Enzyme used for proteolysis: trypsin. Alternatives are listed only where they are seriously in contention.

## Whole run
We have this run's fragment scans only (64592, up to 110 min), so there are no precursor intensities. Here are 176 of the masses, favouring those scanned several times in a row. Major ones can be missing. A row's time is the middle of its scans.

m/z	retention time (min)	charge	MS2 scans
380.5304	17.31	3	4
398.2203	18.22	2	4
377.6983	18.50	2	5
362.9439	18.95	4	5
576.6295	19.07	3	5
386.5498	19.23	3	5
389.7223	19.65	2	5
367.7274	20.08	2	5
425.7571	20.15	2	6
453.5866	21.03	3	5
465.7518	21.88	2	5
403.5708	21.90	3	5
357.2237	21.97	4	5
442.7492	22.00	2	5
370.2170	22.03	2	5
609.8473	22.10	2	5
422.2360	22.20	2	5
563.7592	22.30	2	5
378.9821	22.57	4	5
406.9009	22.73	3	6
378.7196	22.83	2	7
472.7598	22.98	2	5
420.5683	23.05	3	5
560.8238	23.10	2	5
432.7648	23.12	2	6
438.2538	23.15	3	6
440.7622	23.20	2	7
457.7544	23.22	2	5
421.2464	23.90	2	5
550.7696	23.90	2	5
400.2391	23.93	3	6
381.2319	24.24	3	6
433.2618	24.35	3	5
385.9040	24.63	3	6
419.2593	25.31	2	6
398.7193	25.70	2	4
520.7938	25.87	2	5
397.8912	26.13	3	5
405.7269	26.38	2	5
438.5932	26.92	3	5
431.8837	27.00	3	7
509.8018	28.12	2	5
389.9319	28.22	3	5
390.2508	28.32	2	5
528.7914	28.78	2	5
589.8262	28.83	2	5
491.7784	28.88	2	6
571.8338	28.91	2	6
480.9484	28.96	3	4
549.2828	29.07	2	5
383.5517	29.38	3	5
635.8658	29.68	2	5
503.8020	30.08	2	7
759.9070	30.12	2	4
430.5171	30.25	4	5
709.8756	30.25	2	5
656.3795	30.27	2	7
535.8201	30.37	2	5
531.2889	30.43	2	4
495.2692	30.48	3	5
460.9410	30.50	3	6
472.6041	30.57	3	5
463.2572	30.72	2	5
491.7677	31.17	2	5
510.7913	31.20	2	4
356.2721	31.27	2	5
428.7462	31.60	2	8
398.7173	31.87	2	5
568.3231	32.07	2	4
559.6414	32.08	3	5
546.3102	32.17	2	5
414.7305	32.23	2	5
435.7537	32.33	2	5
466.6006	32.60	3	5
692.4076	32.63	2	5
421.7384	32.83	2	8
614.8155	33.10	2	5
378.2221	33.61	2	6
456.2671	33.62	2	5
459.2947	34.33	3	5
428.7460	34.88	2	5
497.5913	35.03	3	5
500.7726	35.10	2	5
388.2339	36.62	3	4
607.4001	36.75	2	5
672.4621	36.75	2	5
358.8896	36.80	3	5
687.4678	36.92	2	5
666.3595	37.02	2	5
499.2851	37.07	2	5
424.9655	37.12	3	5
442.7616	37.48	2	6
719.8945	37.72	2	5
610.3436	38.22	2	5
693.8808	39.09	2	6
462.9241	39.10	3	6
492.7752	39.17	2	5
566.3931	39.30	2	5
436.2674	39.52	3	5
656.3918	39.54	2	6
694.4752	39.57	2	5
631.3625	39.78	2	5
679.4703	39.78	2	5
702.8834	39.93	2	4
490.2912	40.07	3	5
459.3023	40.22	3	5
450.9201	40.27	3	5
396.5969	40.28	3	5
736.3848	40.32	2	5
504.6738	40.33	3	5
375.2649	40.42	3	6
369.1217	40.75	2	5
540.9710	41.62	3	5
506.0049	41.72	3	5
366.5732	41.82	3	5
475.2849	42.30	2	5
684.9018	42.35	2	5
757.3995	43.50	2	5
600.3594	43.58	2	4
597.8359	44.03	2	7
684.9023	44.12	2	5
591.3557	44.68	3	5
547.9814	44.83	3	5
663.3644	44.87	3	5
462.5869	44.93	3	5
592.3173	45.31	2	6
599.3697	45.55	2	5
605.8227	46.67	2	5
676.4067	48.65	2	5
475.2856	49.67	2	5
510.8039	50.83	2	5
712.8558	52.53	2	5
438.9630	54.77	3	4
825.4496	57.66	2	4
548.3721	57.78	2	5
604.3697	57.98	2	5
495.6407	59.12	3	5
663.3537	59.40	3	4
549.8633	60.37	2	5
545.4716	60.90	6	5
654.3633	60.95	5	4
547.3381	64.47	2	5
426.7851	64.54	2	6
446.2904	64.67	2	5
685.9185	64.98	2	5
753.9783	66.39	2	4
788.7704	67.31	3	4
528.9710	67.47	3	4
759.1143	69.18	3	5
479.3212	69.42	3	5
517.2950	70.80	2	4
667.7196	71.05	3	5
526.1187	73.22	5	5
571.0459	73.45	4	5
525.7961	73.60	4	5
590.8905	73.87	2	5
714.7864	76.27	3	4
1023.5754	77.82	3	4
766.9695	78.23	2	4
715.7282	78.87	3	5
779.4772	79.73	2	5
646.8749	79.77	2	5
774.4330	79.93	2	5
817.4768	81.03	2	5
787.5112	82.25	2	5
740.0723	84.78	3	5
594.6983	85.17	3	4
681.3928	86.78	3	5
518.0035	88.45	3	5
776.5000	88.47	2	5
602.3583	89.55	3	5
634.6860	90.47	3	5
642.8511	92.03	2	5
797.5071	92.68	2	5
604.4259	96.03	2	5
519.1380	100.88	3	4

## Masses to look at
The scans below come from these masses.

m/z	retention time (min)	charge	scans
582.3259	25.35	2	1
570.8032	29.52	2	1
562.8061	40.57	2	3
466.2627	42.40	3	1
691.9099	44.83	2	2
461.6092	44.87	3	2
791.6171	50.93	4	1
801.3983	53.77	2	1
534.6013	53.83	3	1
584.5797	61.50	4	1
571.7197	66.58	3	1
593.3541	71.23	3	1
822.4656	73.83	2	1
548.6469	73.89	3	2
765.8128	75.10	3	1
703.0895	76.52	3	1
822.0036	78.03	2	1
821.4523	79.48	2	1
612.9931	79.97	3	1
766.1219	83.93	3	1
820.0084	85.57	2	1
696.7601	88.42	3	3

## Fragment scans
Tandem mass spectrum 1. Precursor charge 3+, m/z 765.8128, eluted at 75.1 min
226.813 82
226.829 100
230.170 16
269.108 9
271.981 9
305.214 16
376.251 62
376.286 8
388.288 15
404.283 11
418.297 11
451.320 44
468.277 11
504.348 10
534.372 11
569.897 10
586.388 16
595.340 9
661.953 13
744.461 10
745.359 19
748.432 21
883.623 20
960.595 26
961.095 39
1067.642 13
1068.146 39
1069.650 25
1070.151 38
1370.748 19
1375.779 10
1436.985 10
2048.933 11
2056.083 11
Hits:
1. (tmtpro)-APLTGNDLAAALK(tmtpro)K(tmtpro) [0.99]
Ions assigned: 305.214 [whole tag]; 376.251 [b_1+]; 451.320 [y_1+]; 534.372 [y_4++]; 569.897 [y_5++]; 586.388 [b_3+]; 661.953 [y_7++]; 744.461 [b_5+]; 883.623 [y_2+]; 960.595 [y_13++]; 961.095 [y_13++ iso1]

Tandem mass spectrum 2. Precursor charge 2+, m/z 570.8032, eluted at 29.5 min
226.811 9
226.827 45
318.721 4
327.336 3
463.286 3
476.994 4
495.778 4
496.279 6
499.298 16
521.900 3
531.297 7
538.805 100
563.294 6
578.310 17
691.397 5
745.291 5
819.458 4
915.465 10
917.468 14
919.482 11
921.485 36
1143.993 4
Hits:
1. (tmtpro)-SADIQM(ox)R [0.90]
Ions assigned: 463.286 [b_2+]; 499.298 [y_4-CH4SO+]; 538.805 [precursor-CH4SO++]; 563.294 [y_4+]; 578.310 [b_3+]; 691.397 [b_4+]; 819.458 [b_5+]

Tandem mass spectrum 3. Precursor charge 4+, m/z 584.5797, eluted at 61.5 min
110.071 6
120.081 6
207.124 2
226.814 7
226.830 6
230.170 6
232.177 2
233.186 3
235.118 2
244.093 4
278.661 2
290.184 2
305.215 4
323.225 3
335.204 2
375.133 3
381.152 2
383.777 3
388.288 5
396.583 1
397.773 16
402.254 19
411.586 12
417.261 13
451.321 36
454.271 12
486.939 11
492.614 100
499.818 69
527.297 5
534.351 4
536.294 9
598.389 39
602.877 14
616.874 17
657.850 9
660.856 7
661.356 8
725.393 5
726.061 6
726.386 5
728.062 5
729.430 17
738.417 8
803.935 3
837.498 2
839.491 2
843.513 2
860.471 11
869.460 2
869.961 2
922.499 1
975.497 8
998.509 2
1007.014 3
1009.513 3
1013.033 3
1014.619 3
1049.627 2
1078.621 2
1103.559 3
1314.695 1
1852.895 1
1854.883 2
Hits:
1. (tmtpro)-GK(tmtpro)FGPHQDMMFK(tmtpro) [0.99]
Ions assigned: 110.071 [immonium H]; 120.081 [immonium F]; 207.124 [internal PH-CO]; 235.118 [internal PH]; 244.093 [internal QD]; 305.215 [whole tag]; 375.133 [internal QDM]; 381.152 [internal HQD]; 397.773 [b_2++]; 411.586 [b_6+++]; 451.321 [y_1+]; 454.271 [b_7+++]; 492.614 [b_8+++]; 499.818 [b_4++]; 536.294 [b_9+++]; 598.389 [y_2+]; 616.874 [b_6++]; 729.430 [y_3+]; 738.417 [b_8++]; 803.935 [b_9++]; 860.471 [y_4+]; 869.460 [b_10++]; 869.961 [b_10++ iso1]; 975.497 [y_5+]; 1103.559 [y_6+]

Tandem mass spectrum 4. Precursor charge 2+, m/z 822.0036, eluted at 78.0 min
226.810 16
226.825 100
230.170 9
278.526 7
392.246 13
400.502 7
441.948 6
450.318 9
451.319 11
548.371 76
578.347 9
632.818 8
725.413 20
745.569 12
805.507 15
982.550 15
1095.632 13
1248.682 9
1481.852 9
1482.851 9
Hits:
1. (tmtpro)-SVSFISGLPK(tmtpro) [0.99]
Ions assigned: 392.246 [b_1+]; 451.319 [y_1+]; 548.371 [y_2+]; 578.347 [b_3+]; 725.413 [b_4+]; 805.507 [y_5+]; 982.550 [b_7+]; 1095.632 [b_8+]

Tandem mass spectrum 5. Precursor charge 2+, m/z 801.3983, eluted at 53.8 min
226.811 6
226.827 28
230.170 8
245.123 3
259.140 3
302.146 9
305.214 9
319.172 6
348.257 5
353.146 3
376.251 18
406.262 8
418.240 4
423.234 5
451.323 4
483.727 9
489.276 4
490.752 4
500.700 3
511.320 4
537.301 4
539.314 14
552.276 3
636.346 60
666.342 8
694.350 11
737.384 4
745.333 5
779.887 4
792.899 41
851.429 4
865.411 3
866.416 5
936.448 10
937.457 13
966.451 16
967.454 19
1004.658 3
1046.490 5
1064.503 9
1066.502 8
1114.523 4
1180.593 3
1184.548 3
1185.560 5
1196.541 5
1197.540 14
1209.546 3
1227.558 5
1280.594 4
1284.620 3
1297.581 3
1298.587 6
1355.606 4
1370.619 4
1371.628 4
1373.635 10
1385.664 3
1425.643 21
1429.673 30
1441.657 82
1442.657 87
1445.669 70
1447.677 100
Hits:
1. (tmtpro)-TMEANDFAVGSR [0.99]
Ions assigned: 245.123 [y_2-NH3+]; 302.146 [y_3-NH3+]; 305.214 [whole tag]; 319.172 [y_3+]; 406.262 [b_1+]; 418.240 [y_4+]; 489.276 [y_5+]; 537.301 [b_2+]; 636.346 [y_6+]; 666.342 [b_3+]; 737.384 [b_4+]; 851.429 [b_5+]; 865.411 [y_8+]; 936.448 [y_9+]; 966.451 [b_6+]; 967.454 [b_6+ iso1]; 1184.548 [b_8+]; 1185.560 [b_8+ iso1]; 1196.541 [y_11+]

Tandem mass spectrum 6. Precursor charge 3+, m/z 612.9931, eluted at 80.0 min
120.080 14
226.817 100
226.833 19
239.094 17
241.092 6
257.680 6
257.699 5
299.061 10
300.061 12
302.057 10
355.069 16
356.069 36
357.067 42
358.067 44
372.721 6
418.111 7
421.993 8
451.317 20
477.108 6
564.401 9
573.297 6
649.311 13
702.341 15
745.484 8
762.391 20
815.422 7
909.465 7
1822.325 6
Hits:
1. (tmtpro)-DGDGLFLIEATPER [0.90]
Ions assigned: 120.080 [immonium F]; 573.297 [y_5+]; 649.311 [b_4+]; 702.341 [y_6+]; 762.391 [b_5+]; 815.422 [y_7+]; 909.465 [b_6+]

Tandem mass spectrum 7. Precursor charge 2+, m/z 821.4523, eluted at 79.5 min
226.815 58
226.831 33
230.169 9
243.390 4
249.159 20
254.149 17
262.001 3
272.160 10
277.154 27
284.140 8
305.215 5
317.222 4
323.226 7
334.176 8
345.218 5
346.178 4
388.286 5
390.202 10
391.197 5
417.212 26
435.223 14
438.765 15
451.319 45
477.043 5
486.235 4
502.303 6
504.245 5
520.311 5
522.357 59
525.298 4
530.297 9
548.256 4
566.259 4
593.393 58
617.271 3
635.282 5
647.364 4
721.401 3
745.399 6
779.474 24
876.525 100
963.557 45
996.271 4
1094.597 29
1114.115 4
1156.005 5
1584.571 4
Hits:
1. YLGTIMSPWAAK(tmtpro) [0.99]
Ions assigned: 249.159 [a_2+]; 254.149 [internal LGT-H2O]; 272.160 [internal LGT]; 277.154 [b_2+]; 284.140 [internal PW]; 305.215 [whole tag]; 334.176 [b_3+]; 346.178 [internal TIM]; 417.212 [b_4-H2O+]; 435.223 [b_4+]; 451.319 [y_1+]; 522.357 [y_2+]; 530.297 [b_5-H2O+]; 593.393 [y_3+]; 779.474 [y_4+]; 876.525 [y_5+]; 963.557 [y_6+]; 1094.597 [y_7+]

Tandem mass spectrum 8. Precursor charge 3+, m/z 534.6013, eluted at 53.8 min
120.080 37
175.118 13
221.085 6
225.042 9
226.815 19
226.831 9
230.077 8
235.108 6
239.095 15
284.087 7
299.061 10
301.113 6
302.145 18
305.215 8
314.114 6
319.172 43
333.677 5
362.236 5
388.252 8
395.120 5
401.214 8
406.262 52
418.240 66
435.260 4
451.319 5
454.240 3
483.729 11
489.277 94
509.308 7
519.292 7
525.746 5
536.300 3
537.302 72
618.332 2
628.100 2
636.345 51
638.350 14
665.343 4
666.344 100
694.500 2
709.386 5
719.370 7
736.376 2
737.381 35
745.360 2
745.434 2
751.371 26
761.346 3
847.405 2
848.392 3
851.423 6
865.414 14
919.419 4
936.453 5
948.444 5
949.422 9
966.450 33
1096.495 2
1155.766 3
The same neutral mass as scan 5, in a different charge state and at about the same time. The peaks in common include scan 5's b_5+, b_6+, y_3+, y_4+, y_5+, y_6+, y_8+ and y_9+.
Hits:
1. (tmtpro)-TMEANDFAVGSR [0.99]
Ions assigned: 120.080 [immonium F]; 175.118 [y_1+]; 230.077 [internal ND]; 301.113 [internal AND]; 302.145 [y_3-NH3+]; 305.215 [whole tag]; 319.172 [y_3+]; 401.214 [y_4-NH3+]; 406.262 [b_1+]; 418.240 [y_4+]; 489.277 [y_5+]; 509.308 [a_2+]; 519.292 [b_2-H2O+]; 537.302 [b_2+]; 618.332 [y_6-H2O+]; 636.345 [y_6+]; 638.350 [a_3+]; 666.344 [b_3+]; 709.386 [a_4+]; 719.370 [b_4-H2O+]; 737.381 [b_4+]; 751.371 [y_7+]; 847.405 [y_8-H2O+]; 848.392 [y_8-NH3+]; 851.423 [b_5+]; 865.414 [y_8+]; 919.419 [y_9-NH3+]; 936.453 [y_9+]; 948.444 [b_6-H2O+]; 949.422 [b_6-NH3+]; 966.450 [b_6+]; 1096.495 [b_7-NH3+]

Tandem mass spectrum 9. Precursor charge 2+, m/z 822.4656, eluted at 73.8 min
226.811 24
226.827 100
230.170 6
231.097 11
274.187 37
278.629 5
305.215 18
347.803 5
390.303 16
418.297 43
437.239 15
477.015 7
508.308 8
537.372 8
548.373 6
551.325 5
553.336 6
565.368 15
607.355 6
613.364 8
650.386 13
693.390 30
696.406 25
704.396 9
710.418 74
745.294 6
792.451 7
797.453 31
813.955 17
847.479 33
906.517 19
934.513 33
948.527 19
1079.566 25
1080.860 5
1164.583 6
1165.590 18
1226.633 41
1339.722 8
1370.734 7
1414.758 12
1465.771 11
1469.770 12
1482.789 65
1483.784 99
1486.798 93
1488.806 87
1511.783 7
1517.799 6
Hits:
1. (tmtpro)-LFMTHPPLEVR [0.99]
Ions assigned: 274.187 [y_2+]; 305.215 [whole tag]; 390.303 [a_1+]; 418.297 [b_1+]; 437.239 [internal PPLE]; 537.372 [a_2+]; 565.368 [b_2+]; 613.364 [y_5+]; 693.390 [y_6-NH3+]; 696.406 [b_3+]; 710.418 [y_6+]; 797.453 [b_4+]; 813.955 [precursor-NH3++]; 847.479 [y_7+]; 906.517 [a_5+]; 934.513 [b_5+]; 948.527 [y_8+]; 1079.566 [y_9+]; 1226.633 [y_10+]; 1370.734 [b_9+]

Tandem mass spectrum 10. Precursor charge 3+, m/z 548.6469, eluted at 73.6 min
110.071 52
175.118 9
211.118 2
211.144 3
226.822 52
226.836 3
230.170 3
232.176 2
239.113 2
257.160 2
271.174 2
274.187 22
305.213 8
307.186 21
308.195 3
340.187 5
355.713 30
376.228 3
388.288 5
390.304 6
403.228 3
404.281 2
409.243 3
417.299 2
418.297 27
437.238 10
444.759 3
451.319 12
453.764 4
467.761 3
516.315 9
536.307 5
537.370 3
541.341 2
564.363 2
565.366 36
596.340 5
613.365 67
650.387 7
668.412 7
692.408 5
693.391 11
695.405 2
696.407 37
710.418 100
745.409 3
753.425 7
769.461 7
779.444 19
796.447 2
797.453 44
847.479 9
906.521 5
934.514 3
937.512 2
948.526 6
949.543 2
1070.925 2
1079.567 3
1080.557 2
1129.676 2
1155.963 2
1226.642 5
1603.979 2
Same neutral mass as scan 9, in a different charge state and at about the same time. Recurring here: scan 9's b_5+, y_2+, y_5+, y_6+, y_7+, y_8+, y_9+ and y_10+.
Hits:
1. (tmtpro)-LFMTHPPLEVR [0.99]
Ions assigned: 110.071 [immonium H]; 175.118 [y_1+]; 211.118 [internal TH-CO]; 211.144 [internal PL]; 239.113 [internal TH]; 257.160 [y_2-NH3+]; 274.187 [y_2+]; 305.213 [whole tag]; 307.186 [y_5++]; 308.195 [internal PPL]; 340.187 [internal PLE]; 355.713 [y_6++]; 390.304 [a_1+]; 403.228 [y_3+]; 418.297 [b_1+]; 437.238 [internal PPLE]; 467.761 [b_5++]; 516.315 [y_4+]; 536.307 [internal PPLEV]; 537.370 [a_2+]; 565.366 [b_2+]; 596.340 [y_5-NH3+]; 613.365 [y_5+]; 668.412 [a_3+]; 692.408 [y_6-H2O+]; 693.391 [y_6-NH3+]; 696.407 [b_3+]; 710.418 [y_6+]; 769.461 [a_4+]; 779.444 [b_4-H2O+]; 797.453 [b_4+]; 847.479 [y_7+]; 906.521 [a_5+]; 934.514 [b_5+]; 948.526 [y_8+]; 1079.567 [y_9+]; 1226.642 [y_10+]

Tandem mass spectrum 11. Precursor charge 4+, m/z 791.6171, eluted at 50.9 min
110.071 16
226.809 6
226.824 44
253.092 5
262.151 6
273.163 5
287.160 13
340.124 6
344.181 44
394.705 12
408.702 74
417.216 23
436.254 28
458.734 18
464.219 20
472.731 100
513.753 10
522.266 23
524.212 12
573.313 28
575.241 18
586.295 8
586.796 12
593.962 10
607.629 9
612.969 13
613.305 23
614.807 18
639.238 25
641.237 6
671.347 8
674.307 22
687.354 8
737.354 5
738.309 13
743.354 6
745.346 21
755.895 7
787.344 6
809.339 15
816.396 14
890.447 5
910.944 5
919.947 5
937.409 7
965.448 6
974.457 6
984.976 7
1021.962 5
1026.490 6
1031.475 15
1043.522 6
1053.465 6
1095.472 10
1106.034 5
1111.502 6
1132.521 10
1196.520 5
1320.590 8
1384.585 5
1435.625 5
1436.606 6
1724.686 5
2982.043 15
Hits:
1. (tmtpro)-MHNEQVQGLVSHDGMTGTQAVDDM(ox)SR [0.99]
Ions assigned: 110.071 [immonium H]; 253.092 [internal HD]; 262.151 [y_2+]; 287.160 [b_2++]; 340.124 [internal SHD]; 344.181 [b_3++]; 408.702 [b_4++]; 436.254 [b_1+]; 464.219 [b_5-NH3++]; 472.731 [b_5++]; 513.753 [b_6-NH3++]; 522.266 [b_6++]; 524.212 [y_4+]; 573.313 [b_2+]; 575.241 [y_16+++]; 586.295 [b_7++]; 593.962 [b_13+++]; 612.969 [b_14+++]; 613.305 [b_14+++ iso1]; 614.807 [b_8++]; 639.238 [y_5+]; 671.347 [b_9++]; 674.307 [y_6-CH4SO+]; 687.354 [b_3+]; 738.309 [y_6+]; 745.346 [y_7-CH4SO+]; 809.339 [y_7+]; 816.396 [b_4+]; 890.447 [b_13++]; 937.409 [y_8+]; 974.457 [y_9-CH4SO+]; 1026.490 [b_6-NH3+]; 1031.475 [y_10-CH4SO+]; 1043.522 [b_6+]; 1095.472 [y_10+]; 1132.521 [y_11-CH4SO+]; 1196.520 [y_11+]; 1320.590 [y_13-CH4SO+]; 1384.585 [y_13+]

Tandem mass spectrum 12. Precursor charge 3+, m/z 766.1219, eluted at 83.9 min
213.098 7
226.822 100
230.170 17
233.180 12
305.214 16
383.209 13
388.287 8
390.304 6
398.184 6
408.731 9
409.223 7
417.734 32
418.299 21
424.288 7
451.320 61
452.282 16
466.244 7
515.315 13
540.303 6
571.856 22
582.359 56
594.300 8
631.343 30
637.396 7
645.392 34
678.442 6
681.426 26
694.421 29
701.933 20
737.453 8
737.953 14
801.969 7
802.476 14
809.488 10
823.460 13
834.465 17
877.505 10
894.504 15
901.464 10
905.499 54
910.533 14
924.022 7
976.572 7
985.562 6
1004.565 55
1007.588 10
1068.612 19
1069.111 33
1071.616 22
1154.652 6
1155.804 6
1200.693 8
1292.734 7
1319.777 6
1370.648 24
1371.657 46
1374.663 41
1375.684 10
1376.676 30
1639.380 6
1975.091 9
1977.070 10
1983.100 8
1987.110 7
Hits:
1. (tmtpro)-YK(tmtpro)ELFLAEGWK(tmtpro) [0.99]
Ions assigned: 305.214 [whole tag]; 451.320 [y_1+]; 515.315 [b_3++]; 571.856 [b_4++]; 637.396 [y_2+]; 645.392 [b_5++]; 694.421 [y_3+]; 701.933 [b_6++]; 737.453 [b_7++]; 737.953 [b_7++ iso1]; 801.969 [b_8++]; 823.460 [y_4+]; 894.504 [y_5+]; 1007.588 [y_6+]; 1154.652 [y_7+]
Probably mixed in: (tmtpro)-LTGSNGAVPVWTQVMK(tmtpro) (3+, m/z 766.10): 582.359 [y_2+]; 681.426 [y_3+]; 809.488 [y_4+]; 834.465 [b_6+]; 905.499 [b_7+]; 910.533 [y_5+]; 1004.565 [b_8+]; 1200.693 [b_10+]; 1292.734 [y_8+]

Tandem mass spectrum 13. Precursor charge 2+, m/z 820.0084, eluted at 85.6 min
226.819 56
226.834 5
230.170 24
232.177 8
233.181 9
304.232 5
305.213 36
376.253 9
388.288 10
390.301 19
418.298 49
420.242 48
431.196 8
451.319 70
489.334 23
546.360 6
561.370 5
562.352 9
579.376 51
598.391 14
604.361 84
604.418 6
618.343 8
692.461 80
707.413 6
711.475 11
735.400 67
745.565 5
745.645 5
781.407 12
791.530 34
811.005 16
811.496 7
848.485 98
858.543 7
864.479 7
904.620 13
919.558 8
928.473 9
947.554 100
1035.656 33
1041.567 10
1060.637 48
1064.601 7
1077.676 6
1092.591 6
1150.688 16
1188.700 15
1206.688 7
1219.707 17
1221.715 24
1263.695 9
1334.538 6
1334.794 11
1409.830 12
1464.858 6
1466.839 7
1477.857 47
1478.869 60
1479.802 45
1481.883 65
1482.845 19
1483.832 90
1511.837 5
Hits:
1. (tmtpro)-LADMLVLQK(tmtpro) [0.99]
Ions assigned: 305.213 [whole tag]; 390.301 [a_1+]; 418.298 [b_1+]; 431.196 [internal ADML]; 451.319 [y_1+]; 489.334 [b_2+]; 561.370 [y_2-H2O+]; 562.352 [y_2-NH3+]; 579.376 [y_2+]; 604.361 [b_3+]; 692.461 [y_3+]; 735.400 [b_4+]; 791.530 [y_4+]; 811.005 [precursor-H2O++]; 811.496 [precursor-NH3++]; 848.485 [b_5+]; 904.620 [y_5+]; 919.558 [a_6+]; 947.554 [b_6+]; 1035.656 [y_6+]; 1060.637 [b_7+]; 1150.688 [y_7+]; 1188.700 [b_8+]; 1221.715 [y_8+]

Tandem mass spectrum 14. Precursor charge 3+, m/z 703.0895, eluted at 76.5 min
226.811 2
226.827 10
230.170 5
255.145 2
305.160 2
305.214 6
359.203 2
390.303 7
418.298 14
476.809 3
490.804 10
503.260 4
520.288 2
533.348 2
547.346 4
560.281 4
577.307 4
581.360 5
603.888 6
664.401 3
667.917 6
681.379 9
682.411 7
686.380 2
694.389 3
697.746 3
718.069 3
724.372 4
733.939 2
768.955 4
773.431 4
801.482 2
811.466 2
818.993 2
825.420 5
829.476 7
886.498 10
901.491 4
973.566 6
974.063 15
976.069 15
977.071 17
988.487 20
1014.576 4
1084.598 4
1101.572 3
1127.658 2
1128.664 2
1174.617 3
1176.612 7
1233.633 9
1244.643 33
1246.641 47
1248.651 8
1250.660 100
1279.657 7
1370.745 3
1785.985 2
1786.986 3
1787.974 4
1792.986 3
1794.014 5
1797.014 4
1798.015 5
Hits:
1. (tmtpro)-K(tmtpro)NEILQMAVLSPR [0.90]
Ions assigned: 255.145 [y_2-NH3+]; 305.214 [whole tag]; 359.203 [y_3+]; 490.804 [b_3++]; 547.346 [b_4++]; 603.888 [b_5++]; 667.917 [b_6++]; 768.955 [b_8++]; 773.431 [y_7+]; 901.491 [y_8+]; 1014.576 [y_9+]; 1127.658 [y_10+]; 1128.664 [y_10+ iso1]; 1370.745 [y_12+]
Probably mixed in: (tmtpro)-IYTFGPTFR (2+, m/z 703.39): 520.288 [y_4+]; 577.307 [y_5+]; 581.360 [b_2+]; 682.411 [b_3+]; 724.372 [y_6+]; 825.420 [y_7+]; 829.476 [b_4+]; 886.498 [b_5+]; 988.487 [y_8+]; 1084.598 [b_7+]

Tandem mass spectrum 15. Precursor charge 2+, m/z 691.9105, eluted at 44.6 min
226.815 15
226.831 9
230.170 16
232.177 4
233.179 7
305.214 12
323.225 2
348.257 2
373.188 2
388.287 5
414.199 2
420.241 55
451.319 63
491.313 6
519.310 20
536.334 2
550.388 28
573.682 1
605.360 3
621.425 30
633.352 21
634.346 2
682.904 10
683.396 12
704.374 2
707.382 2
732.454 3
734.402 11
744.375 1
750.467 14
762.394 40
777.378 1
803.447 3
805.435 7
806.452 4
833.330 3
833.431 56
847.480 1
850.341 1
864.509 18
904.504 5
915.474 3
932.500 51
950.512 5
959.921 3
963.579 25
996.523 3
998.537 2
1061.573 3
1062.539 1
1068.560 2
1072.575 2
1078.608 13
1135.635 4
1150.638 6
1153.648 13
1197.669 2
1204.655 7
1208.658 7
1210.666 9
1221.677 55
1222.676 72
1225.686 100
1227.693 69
Hits:
1. (tmtpro)-DVNEAVK(tmtpro) [0.99]
Ions assigned: 305.214 [whole tag]; 414.199 [internal VNEA]; 420.241 [b_1+]; 451.319 [y_1+]; 491.313 [a_2+]; 519.310 [b_2+]; 550.388 [y_2+]; 605.360 [a_3+]; 621.425 [y_3+]; 633.352 [b_3+]; 682.904 [precursor-H2O++]; 683.396 [precursor-NH3++]; 732.454 [y_4-H2O+]; 734.402 [a_4+]; 750.467 [y_4+]; 762.394 [b_4+]; 805.435 [a_5+]; 833.431 [b_5+]; 847.480 [y_5-NH3+]; 864.509 [y_5+]; 904.504 [a_6+]; 915.474 [b_6-NH3+]; 932.500 [b_6+]; 963.579 [y_6+]

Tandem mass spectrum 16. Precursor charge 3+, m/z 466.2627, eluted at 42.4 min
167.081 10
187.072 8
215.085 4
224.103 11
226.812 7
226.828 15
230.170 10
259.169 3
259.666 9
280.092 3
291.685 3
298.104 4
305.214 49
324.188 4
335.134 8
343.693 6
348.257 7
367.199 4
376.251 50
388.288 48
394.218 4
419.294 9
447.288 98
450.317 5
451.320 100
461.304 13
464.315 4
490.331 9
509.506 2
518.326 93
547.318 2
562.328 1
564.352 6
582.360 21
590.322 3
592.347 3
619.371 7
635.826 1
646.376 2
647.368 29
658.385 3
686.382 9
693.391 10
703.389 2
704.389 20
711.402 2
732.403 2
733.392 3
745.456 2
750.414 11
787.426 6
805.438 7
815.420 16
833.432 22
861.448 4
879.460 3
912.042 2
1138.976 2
Hits:
1. (tmtpro)-AAAEGE(-h2o)MK(tmtpro) [0.70]
2. another sequence or form [0.30]
Ions assigned: 187.072 [internal EG]; 280.092 [internal EGE(-h2o)-H2O]; 291.685 [y_2++]; 298.104 [internal EGE(-h2o)]; 305.214 [whole tag]; 348.257 [a_1+]; 367.199 [y_4-NH3++]; 376.251 [b_1+]; 419.294 [a_2+]; 447.288 [b_2+]; 451.320 [y_1+]; 490.331 [a_3+]; 518.326 [b_3+]; 564.352 [y_2-H2O+]; 582.360 [y_2+]; 619.371 [a_4+]; 647.368 [b_4+]; 686.382 [b_5-H2O+]; 693.391 [y_3+]; 704.389 [b_5+]; 732.403 [y_4-H2O+]; 733.392 [y_4-NH3+]; 750.414 [y_4+]; 787.426 [a_6+]; 815.420 [b_6+]; 861.448 [y_5-H2O+]; 879.460 [y_5+]

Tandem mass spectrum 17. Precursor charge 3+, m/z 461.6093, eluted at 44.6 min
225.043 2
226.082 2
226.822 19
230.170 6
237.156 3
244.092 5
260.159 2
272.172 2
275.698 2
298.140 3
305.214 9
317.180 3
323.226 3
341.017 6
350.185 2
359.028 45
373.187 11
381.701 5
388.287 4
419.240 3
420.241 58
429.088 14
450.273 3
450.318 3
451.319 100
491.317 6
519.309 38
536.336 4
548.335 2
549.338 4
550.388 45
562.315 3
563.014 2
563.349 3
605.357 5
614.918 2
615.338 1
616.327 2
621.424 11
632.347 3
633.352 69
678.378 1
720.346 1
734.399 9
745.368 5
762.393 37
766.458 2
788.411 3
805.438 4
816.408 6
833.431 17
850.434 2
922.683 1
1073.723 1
Same neutral mass as scan 15, at another charge and at about the same time. The peaks in common include that scan's b_1+, b_2+, b_3+, b_4+, b_5+, y_1+, y_2+ and y_3+.
Hits:
1. (tmtpro)-DVNEAVK(tmtpro) [0.99]
Ions assigned: 226.082 [internal NE-H2O]; 244.092 [internal NE]; 275.698 [y_2++]; 305.214 [whole tag]; 420.241 [b_1+]; 451.319 [y_1+]; 491.317 [a_2+]; 519.309 [b_2+]; 550.388 [y_2+]; 605.357 [a_3+]; 615.338 [b_3-H2O+]; 616.327 [b_3-NH3+]; 621.424 [y_3+]; 633.352 [b_3+]; 734.399 [a_4+]; 745.368 [b_4-NH3+]; 762.393 [b_4+]; 805.438 [a_5+]; 816.408 [b_5-NH3+]; 833.431 [b_5+]

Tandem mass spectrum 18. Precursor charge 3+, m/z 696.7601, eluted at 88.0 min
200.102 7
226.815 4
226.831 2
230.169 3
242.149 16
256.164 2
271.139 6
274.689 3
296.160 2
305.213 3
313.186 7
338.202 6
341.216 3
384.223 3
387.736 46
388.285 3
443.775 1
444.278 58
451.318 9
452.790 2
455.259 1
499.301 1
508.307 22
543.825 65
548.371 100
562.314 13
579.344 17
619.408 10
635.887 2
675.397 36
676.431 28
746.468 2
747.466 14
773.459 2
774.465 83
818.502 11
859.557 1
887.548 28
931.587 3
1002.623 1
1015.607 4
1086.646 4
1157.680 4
Hits:
1. (tmtpro)-AADIVLQAAIAAGAPK(tmtpro) [0.99]
Ions assigned: 200.102 [internal QA]; 242.149 [internal LQ]; 256.164 [internal AAI]; 271.139 [internal QAA]; 274.689 [y_2++]; 305.213 [whole tag]; 313.186 [internal LQA]; 341.216 [internal VLQ]; 384.223 [internal LQAA]; 451.318 [y_1+]; 548.371 [y_2+]; 562.314 [b_3+]; 619.408 [y_3+]; 675.397 [b_4+]; 676.431 [y_4+]; 746.468 [a_5+]; 747.466 [y_5+]; 774.465 [b_5+]; 818.502 [y_6+]; 859.557 [a_6+]; 887.548 [b_6+]; 931.587 [y_7+]; 1002.623 [y_8+]; 1015.607 [b_7+]; 1086.646 [b_8+]; 1157.680 [b_9+]

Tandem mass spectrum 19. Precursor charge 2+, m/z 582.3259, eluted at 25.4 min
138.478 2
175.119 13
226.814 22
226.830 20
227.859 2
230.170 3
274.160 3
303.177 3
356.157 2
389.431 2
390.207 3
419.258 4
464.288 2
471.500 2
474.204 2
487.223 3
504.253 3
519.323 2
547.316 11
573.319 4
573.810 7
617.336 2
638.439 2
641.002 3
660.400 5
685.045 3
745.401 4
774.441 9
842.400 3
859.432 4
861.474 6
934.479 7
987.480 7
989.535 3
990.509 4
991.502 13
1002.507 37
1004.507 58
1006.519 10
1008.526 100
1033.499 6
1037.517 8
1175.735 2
Hits:
1. (tmtpro)-NQLNSQR [0.99]
Ions assigned: 175.119 [y_1+]; 303.177 [y_2+]; 390.207 [y_3+]; 419.258 [b_1+]; 487.223 [y_4-NH3+]; 504.253 [y_4+]; 519.323 [a_2+]; 547.316 [b_2+]; 573.319 [precursor-H2O++]; 573.810 [precursor-NH3++]; 617.336 [y_5+]; 660.400 [b_3+]; 745.401 [y_6+]; 774.441 [b_4+]; 861.474 [b_5+]; 989.535 [b_6+]

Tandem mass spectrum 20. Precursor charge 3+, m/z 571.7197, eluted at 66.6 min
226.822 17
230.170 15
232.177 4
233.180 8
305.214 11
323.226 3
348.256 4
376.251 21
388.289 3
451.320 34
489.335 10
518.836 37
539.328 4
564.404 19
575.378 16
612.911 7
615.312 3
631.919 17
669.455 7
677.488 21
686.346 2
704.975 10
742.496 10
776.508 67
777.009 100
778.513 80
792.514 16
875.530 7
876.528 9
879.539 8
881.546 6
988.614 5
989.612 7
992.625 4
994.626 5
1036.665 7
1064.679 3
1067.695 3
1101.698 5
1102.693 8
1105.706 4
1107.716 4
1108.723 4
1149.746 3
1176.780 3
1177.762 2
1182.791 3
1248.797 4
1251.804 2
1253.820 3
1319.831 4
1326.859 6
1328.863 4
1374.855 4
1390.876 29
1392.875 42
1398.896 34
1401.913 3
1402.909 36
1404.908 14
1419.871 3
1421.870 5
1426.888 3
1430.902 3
Hits:
1. (tmtpro)-AIK(tmtpro)DIIK(tmtpro) [0.60]
2. (tmtpro)-ALK(tmtpro)DILK(tmtpro) [0.35]
Ions assigned under the best match: 305.214 [whole tag]; 348.256 [a_1+]; 376.251 [b_1+]; 451.320 [y_1+]; 489.335 [b_2+]; 518.836 [b_4++]; 564.404 [y_2+]; 575.378 [b_5++]; 612.911 [y_5++]; 631.919 [b_6++]; 669.455 [y_6++]; 677.488 [y_3+]; 792.514 [y_4+]; 1036.665 [b_4+]; 1149.746 [b_5+]

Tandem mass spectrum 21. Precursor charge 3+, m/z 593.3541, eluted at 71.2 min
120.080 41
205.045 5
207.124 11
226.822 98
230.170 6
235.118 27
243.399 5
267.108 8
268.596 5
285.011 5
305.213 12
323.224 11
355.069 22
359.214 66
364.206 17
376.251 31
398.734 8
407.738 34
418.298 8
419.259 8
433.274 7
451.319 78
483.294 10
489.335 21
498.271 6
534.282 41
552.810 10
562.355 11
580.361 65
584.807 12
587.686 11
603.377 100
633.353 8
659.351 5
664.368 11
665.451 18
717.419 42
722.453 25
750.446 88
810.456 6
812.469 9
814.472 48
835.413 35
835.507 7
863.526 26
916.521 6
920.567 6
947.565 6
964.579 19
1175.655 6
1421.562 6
Hits:
1. (tmtpro)-ALNFLTPHQ(deam)K(tmtpro) [0.99]
Ions assigned: 120.080 [immonium F]; 207.124 [internal PH-CO]; 235.118 [internal PH]; 267.108 [internal HQ(deam)]; 305.213 [whole tag]; 359.214 [y_3++]; 376.251 [b_1+]; 407.738 [y_4++]; 451.319 [y_1+]; 489.335 [b_2+]; 562.355 [y_2-H2O+]; 580.361 [y_2+]; 603.377 [b_3+]; 664.368 [b_9++]; 717.419 [y_3+]; 722.453 [a_4+]; 750.446 [b_4+]; 814.472 [y_4+]; 863.526 [b_5+]; 964.579 [b_6+]

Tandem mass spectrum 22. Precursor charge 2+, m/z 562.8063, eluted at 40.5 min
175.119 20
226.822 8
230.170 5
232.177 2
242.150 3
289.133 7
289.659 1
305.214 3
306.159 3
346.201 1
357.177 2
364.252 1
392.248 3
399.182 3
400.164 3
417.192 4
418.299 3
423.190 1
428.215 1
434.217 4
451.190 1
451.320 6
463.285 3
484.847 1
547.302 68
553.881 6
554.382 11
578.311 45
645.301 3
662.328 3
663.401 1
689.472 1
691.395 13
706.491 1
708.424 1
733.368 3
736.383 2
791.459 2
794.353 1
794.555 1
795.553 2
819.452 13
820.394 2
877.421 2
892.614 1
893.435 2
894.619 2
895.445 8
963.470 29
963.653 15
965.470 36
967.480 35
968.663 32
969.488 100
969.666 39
Compared with scan 2, this peptide measures about 15.99 Da lighter. Recurring here: scan 2's b_2+, b_3+, b_4+ and b_5+. Shifted by that mass: scan 2's y_4+ to 547.302.
Hits:
1. (tmtpro)-SADIQMR [0.99]
Ions assigned: 175.119 [y_1+]; 289.133 [y_2-NH3+]; 305.214 [whole tag]; 306.159 [y_2+]; 357.177 [internal DIQ]; 364.252 [a_1+]; 392.248 [b_1+]; 417.192 [y_3-NH3+]; 428.215 [internal ADIQ]; 434.217 [y_3+]; 463.285 [b_2+]; 547.302 [y_4+]; 578.311 [b_3+]; 645.301 [y_5-NH3+]; 662.328 [y_5+]; 663.401 [a_4+]; 691.395 [b_4+]; 733.368 [y_6+]; 791.459 [a_5+]; 819.452 [b_5+]

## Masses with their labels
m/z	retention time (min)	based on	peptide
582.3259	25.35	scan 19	(tmtpro)-NQLNSQR
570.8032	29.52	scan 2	(tmtpro)-SADIQM(ox)R
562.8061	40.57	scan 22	(tmtpro)-SADIQMR
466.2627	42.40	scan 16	(tmtpro)-AAAEGE(-h2o)MK(tmtpro) (uncertain)
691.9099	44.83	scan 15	(tmtpro)-DVNEAVK(tmtpro)
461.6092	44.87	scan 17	(tmtpro)-DVNEAVK(tmtpro)
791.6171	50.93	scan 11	(tmtpro)-MHNEQVQGLVSHDGMTGTQAVDDM(ox)SR
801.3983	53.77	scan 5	(tmtpro)-TMEANDFAVGSR
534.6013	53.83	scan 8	(tmtpro)-TMEANDFAVGSR
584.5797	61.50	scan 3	(tmtpro)-GK(tmtpro)FGPHQDMMFK(tmtpro)
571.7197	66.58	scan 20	(tmtpro)-AIK(tmtpro)DIIK(tmtpro) (I or L uncertain)
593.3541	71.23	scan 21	(tmtpro)-ALNFLTPHQ(deam)K(tmtpro)
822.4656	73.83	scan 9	(tmtpro)-LFMTHPPLEVR
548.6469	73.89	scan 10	(tmtpro)-LFMTHPPLEVR
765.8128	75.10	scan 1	(tmtpro)-APLTGNDLAAALK(tmtpro)K(tmtpro)
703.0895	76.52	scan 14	(tmtpro)-K(tmtpro)NEILQMAVLSPR
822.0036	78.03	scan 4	(tmtpro)-SVSFISGLPK(tmtpro)
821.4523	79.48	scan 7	YLGTIMSPWAAK(tmtpro)
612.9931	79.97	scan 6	(tmtpro)-DGDGLFLIEATPER
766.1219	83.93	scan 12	(tmtpro)-YK(tmtpro)ELFLAEGWK(tmtpro)
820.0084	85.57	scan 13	(tmtpro)-LADMLVLQK(tmtpro)
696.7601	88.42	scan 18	(tmtpro)-AADIVLQAAIAAGAPK(tmtpro)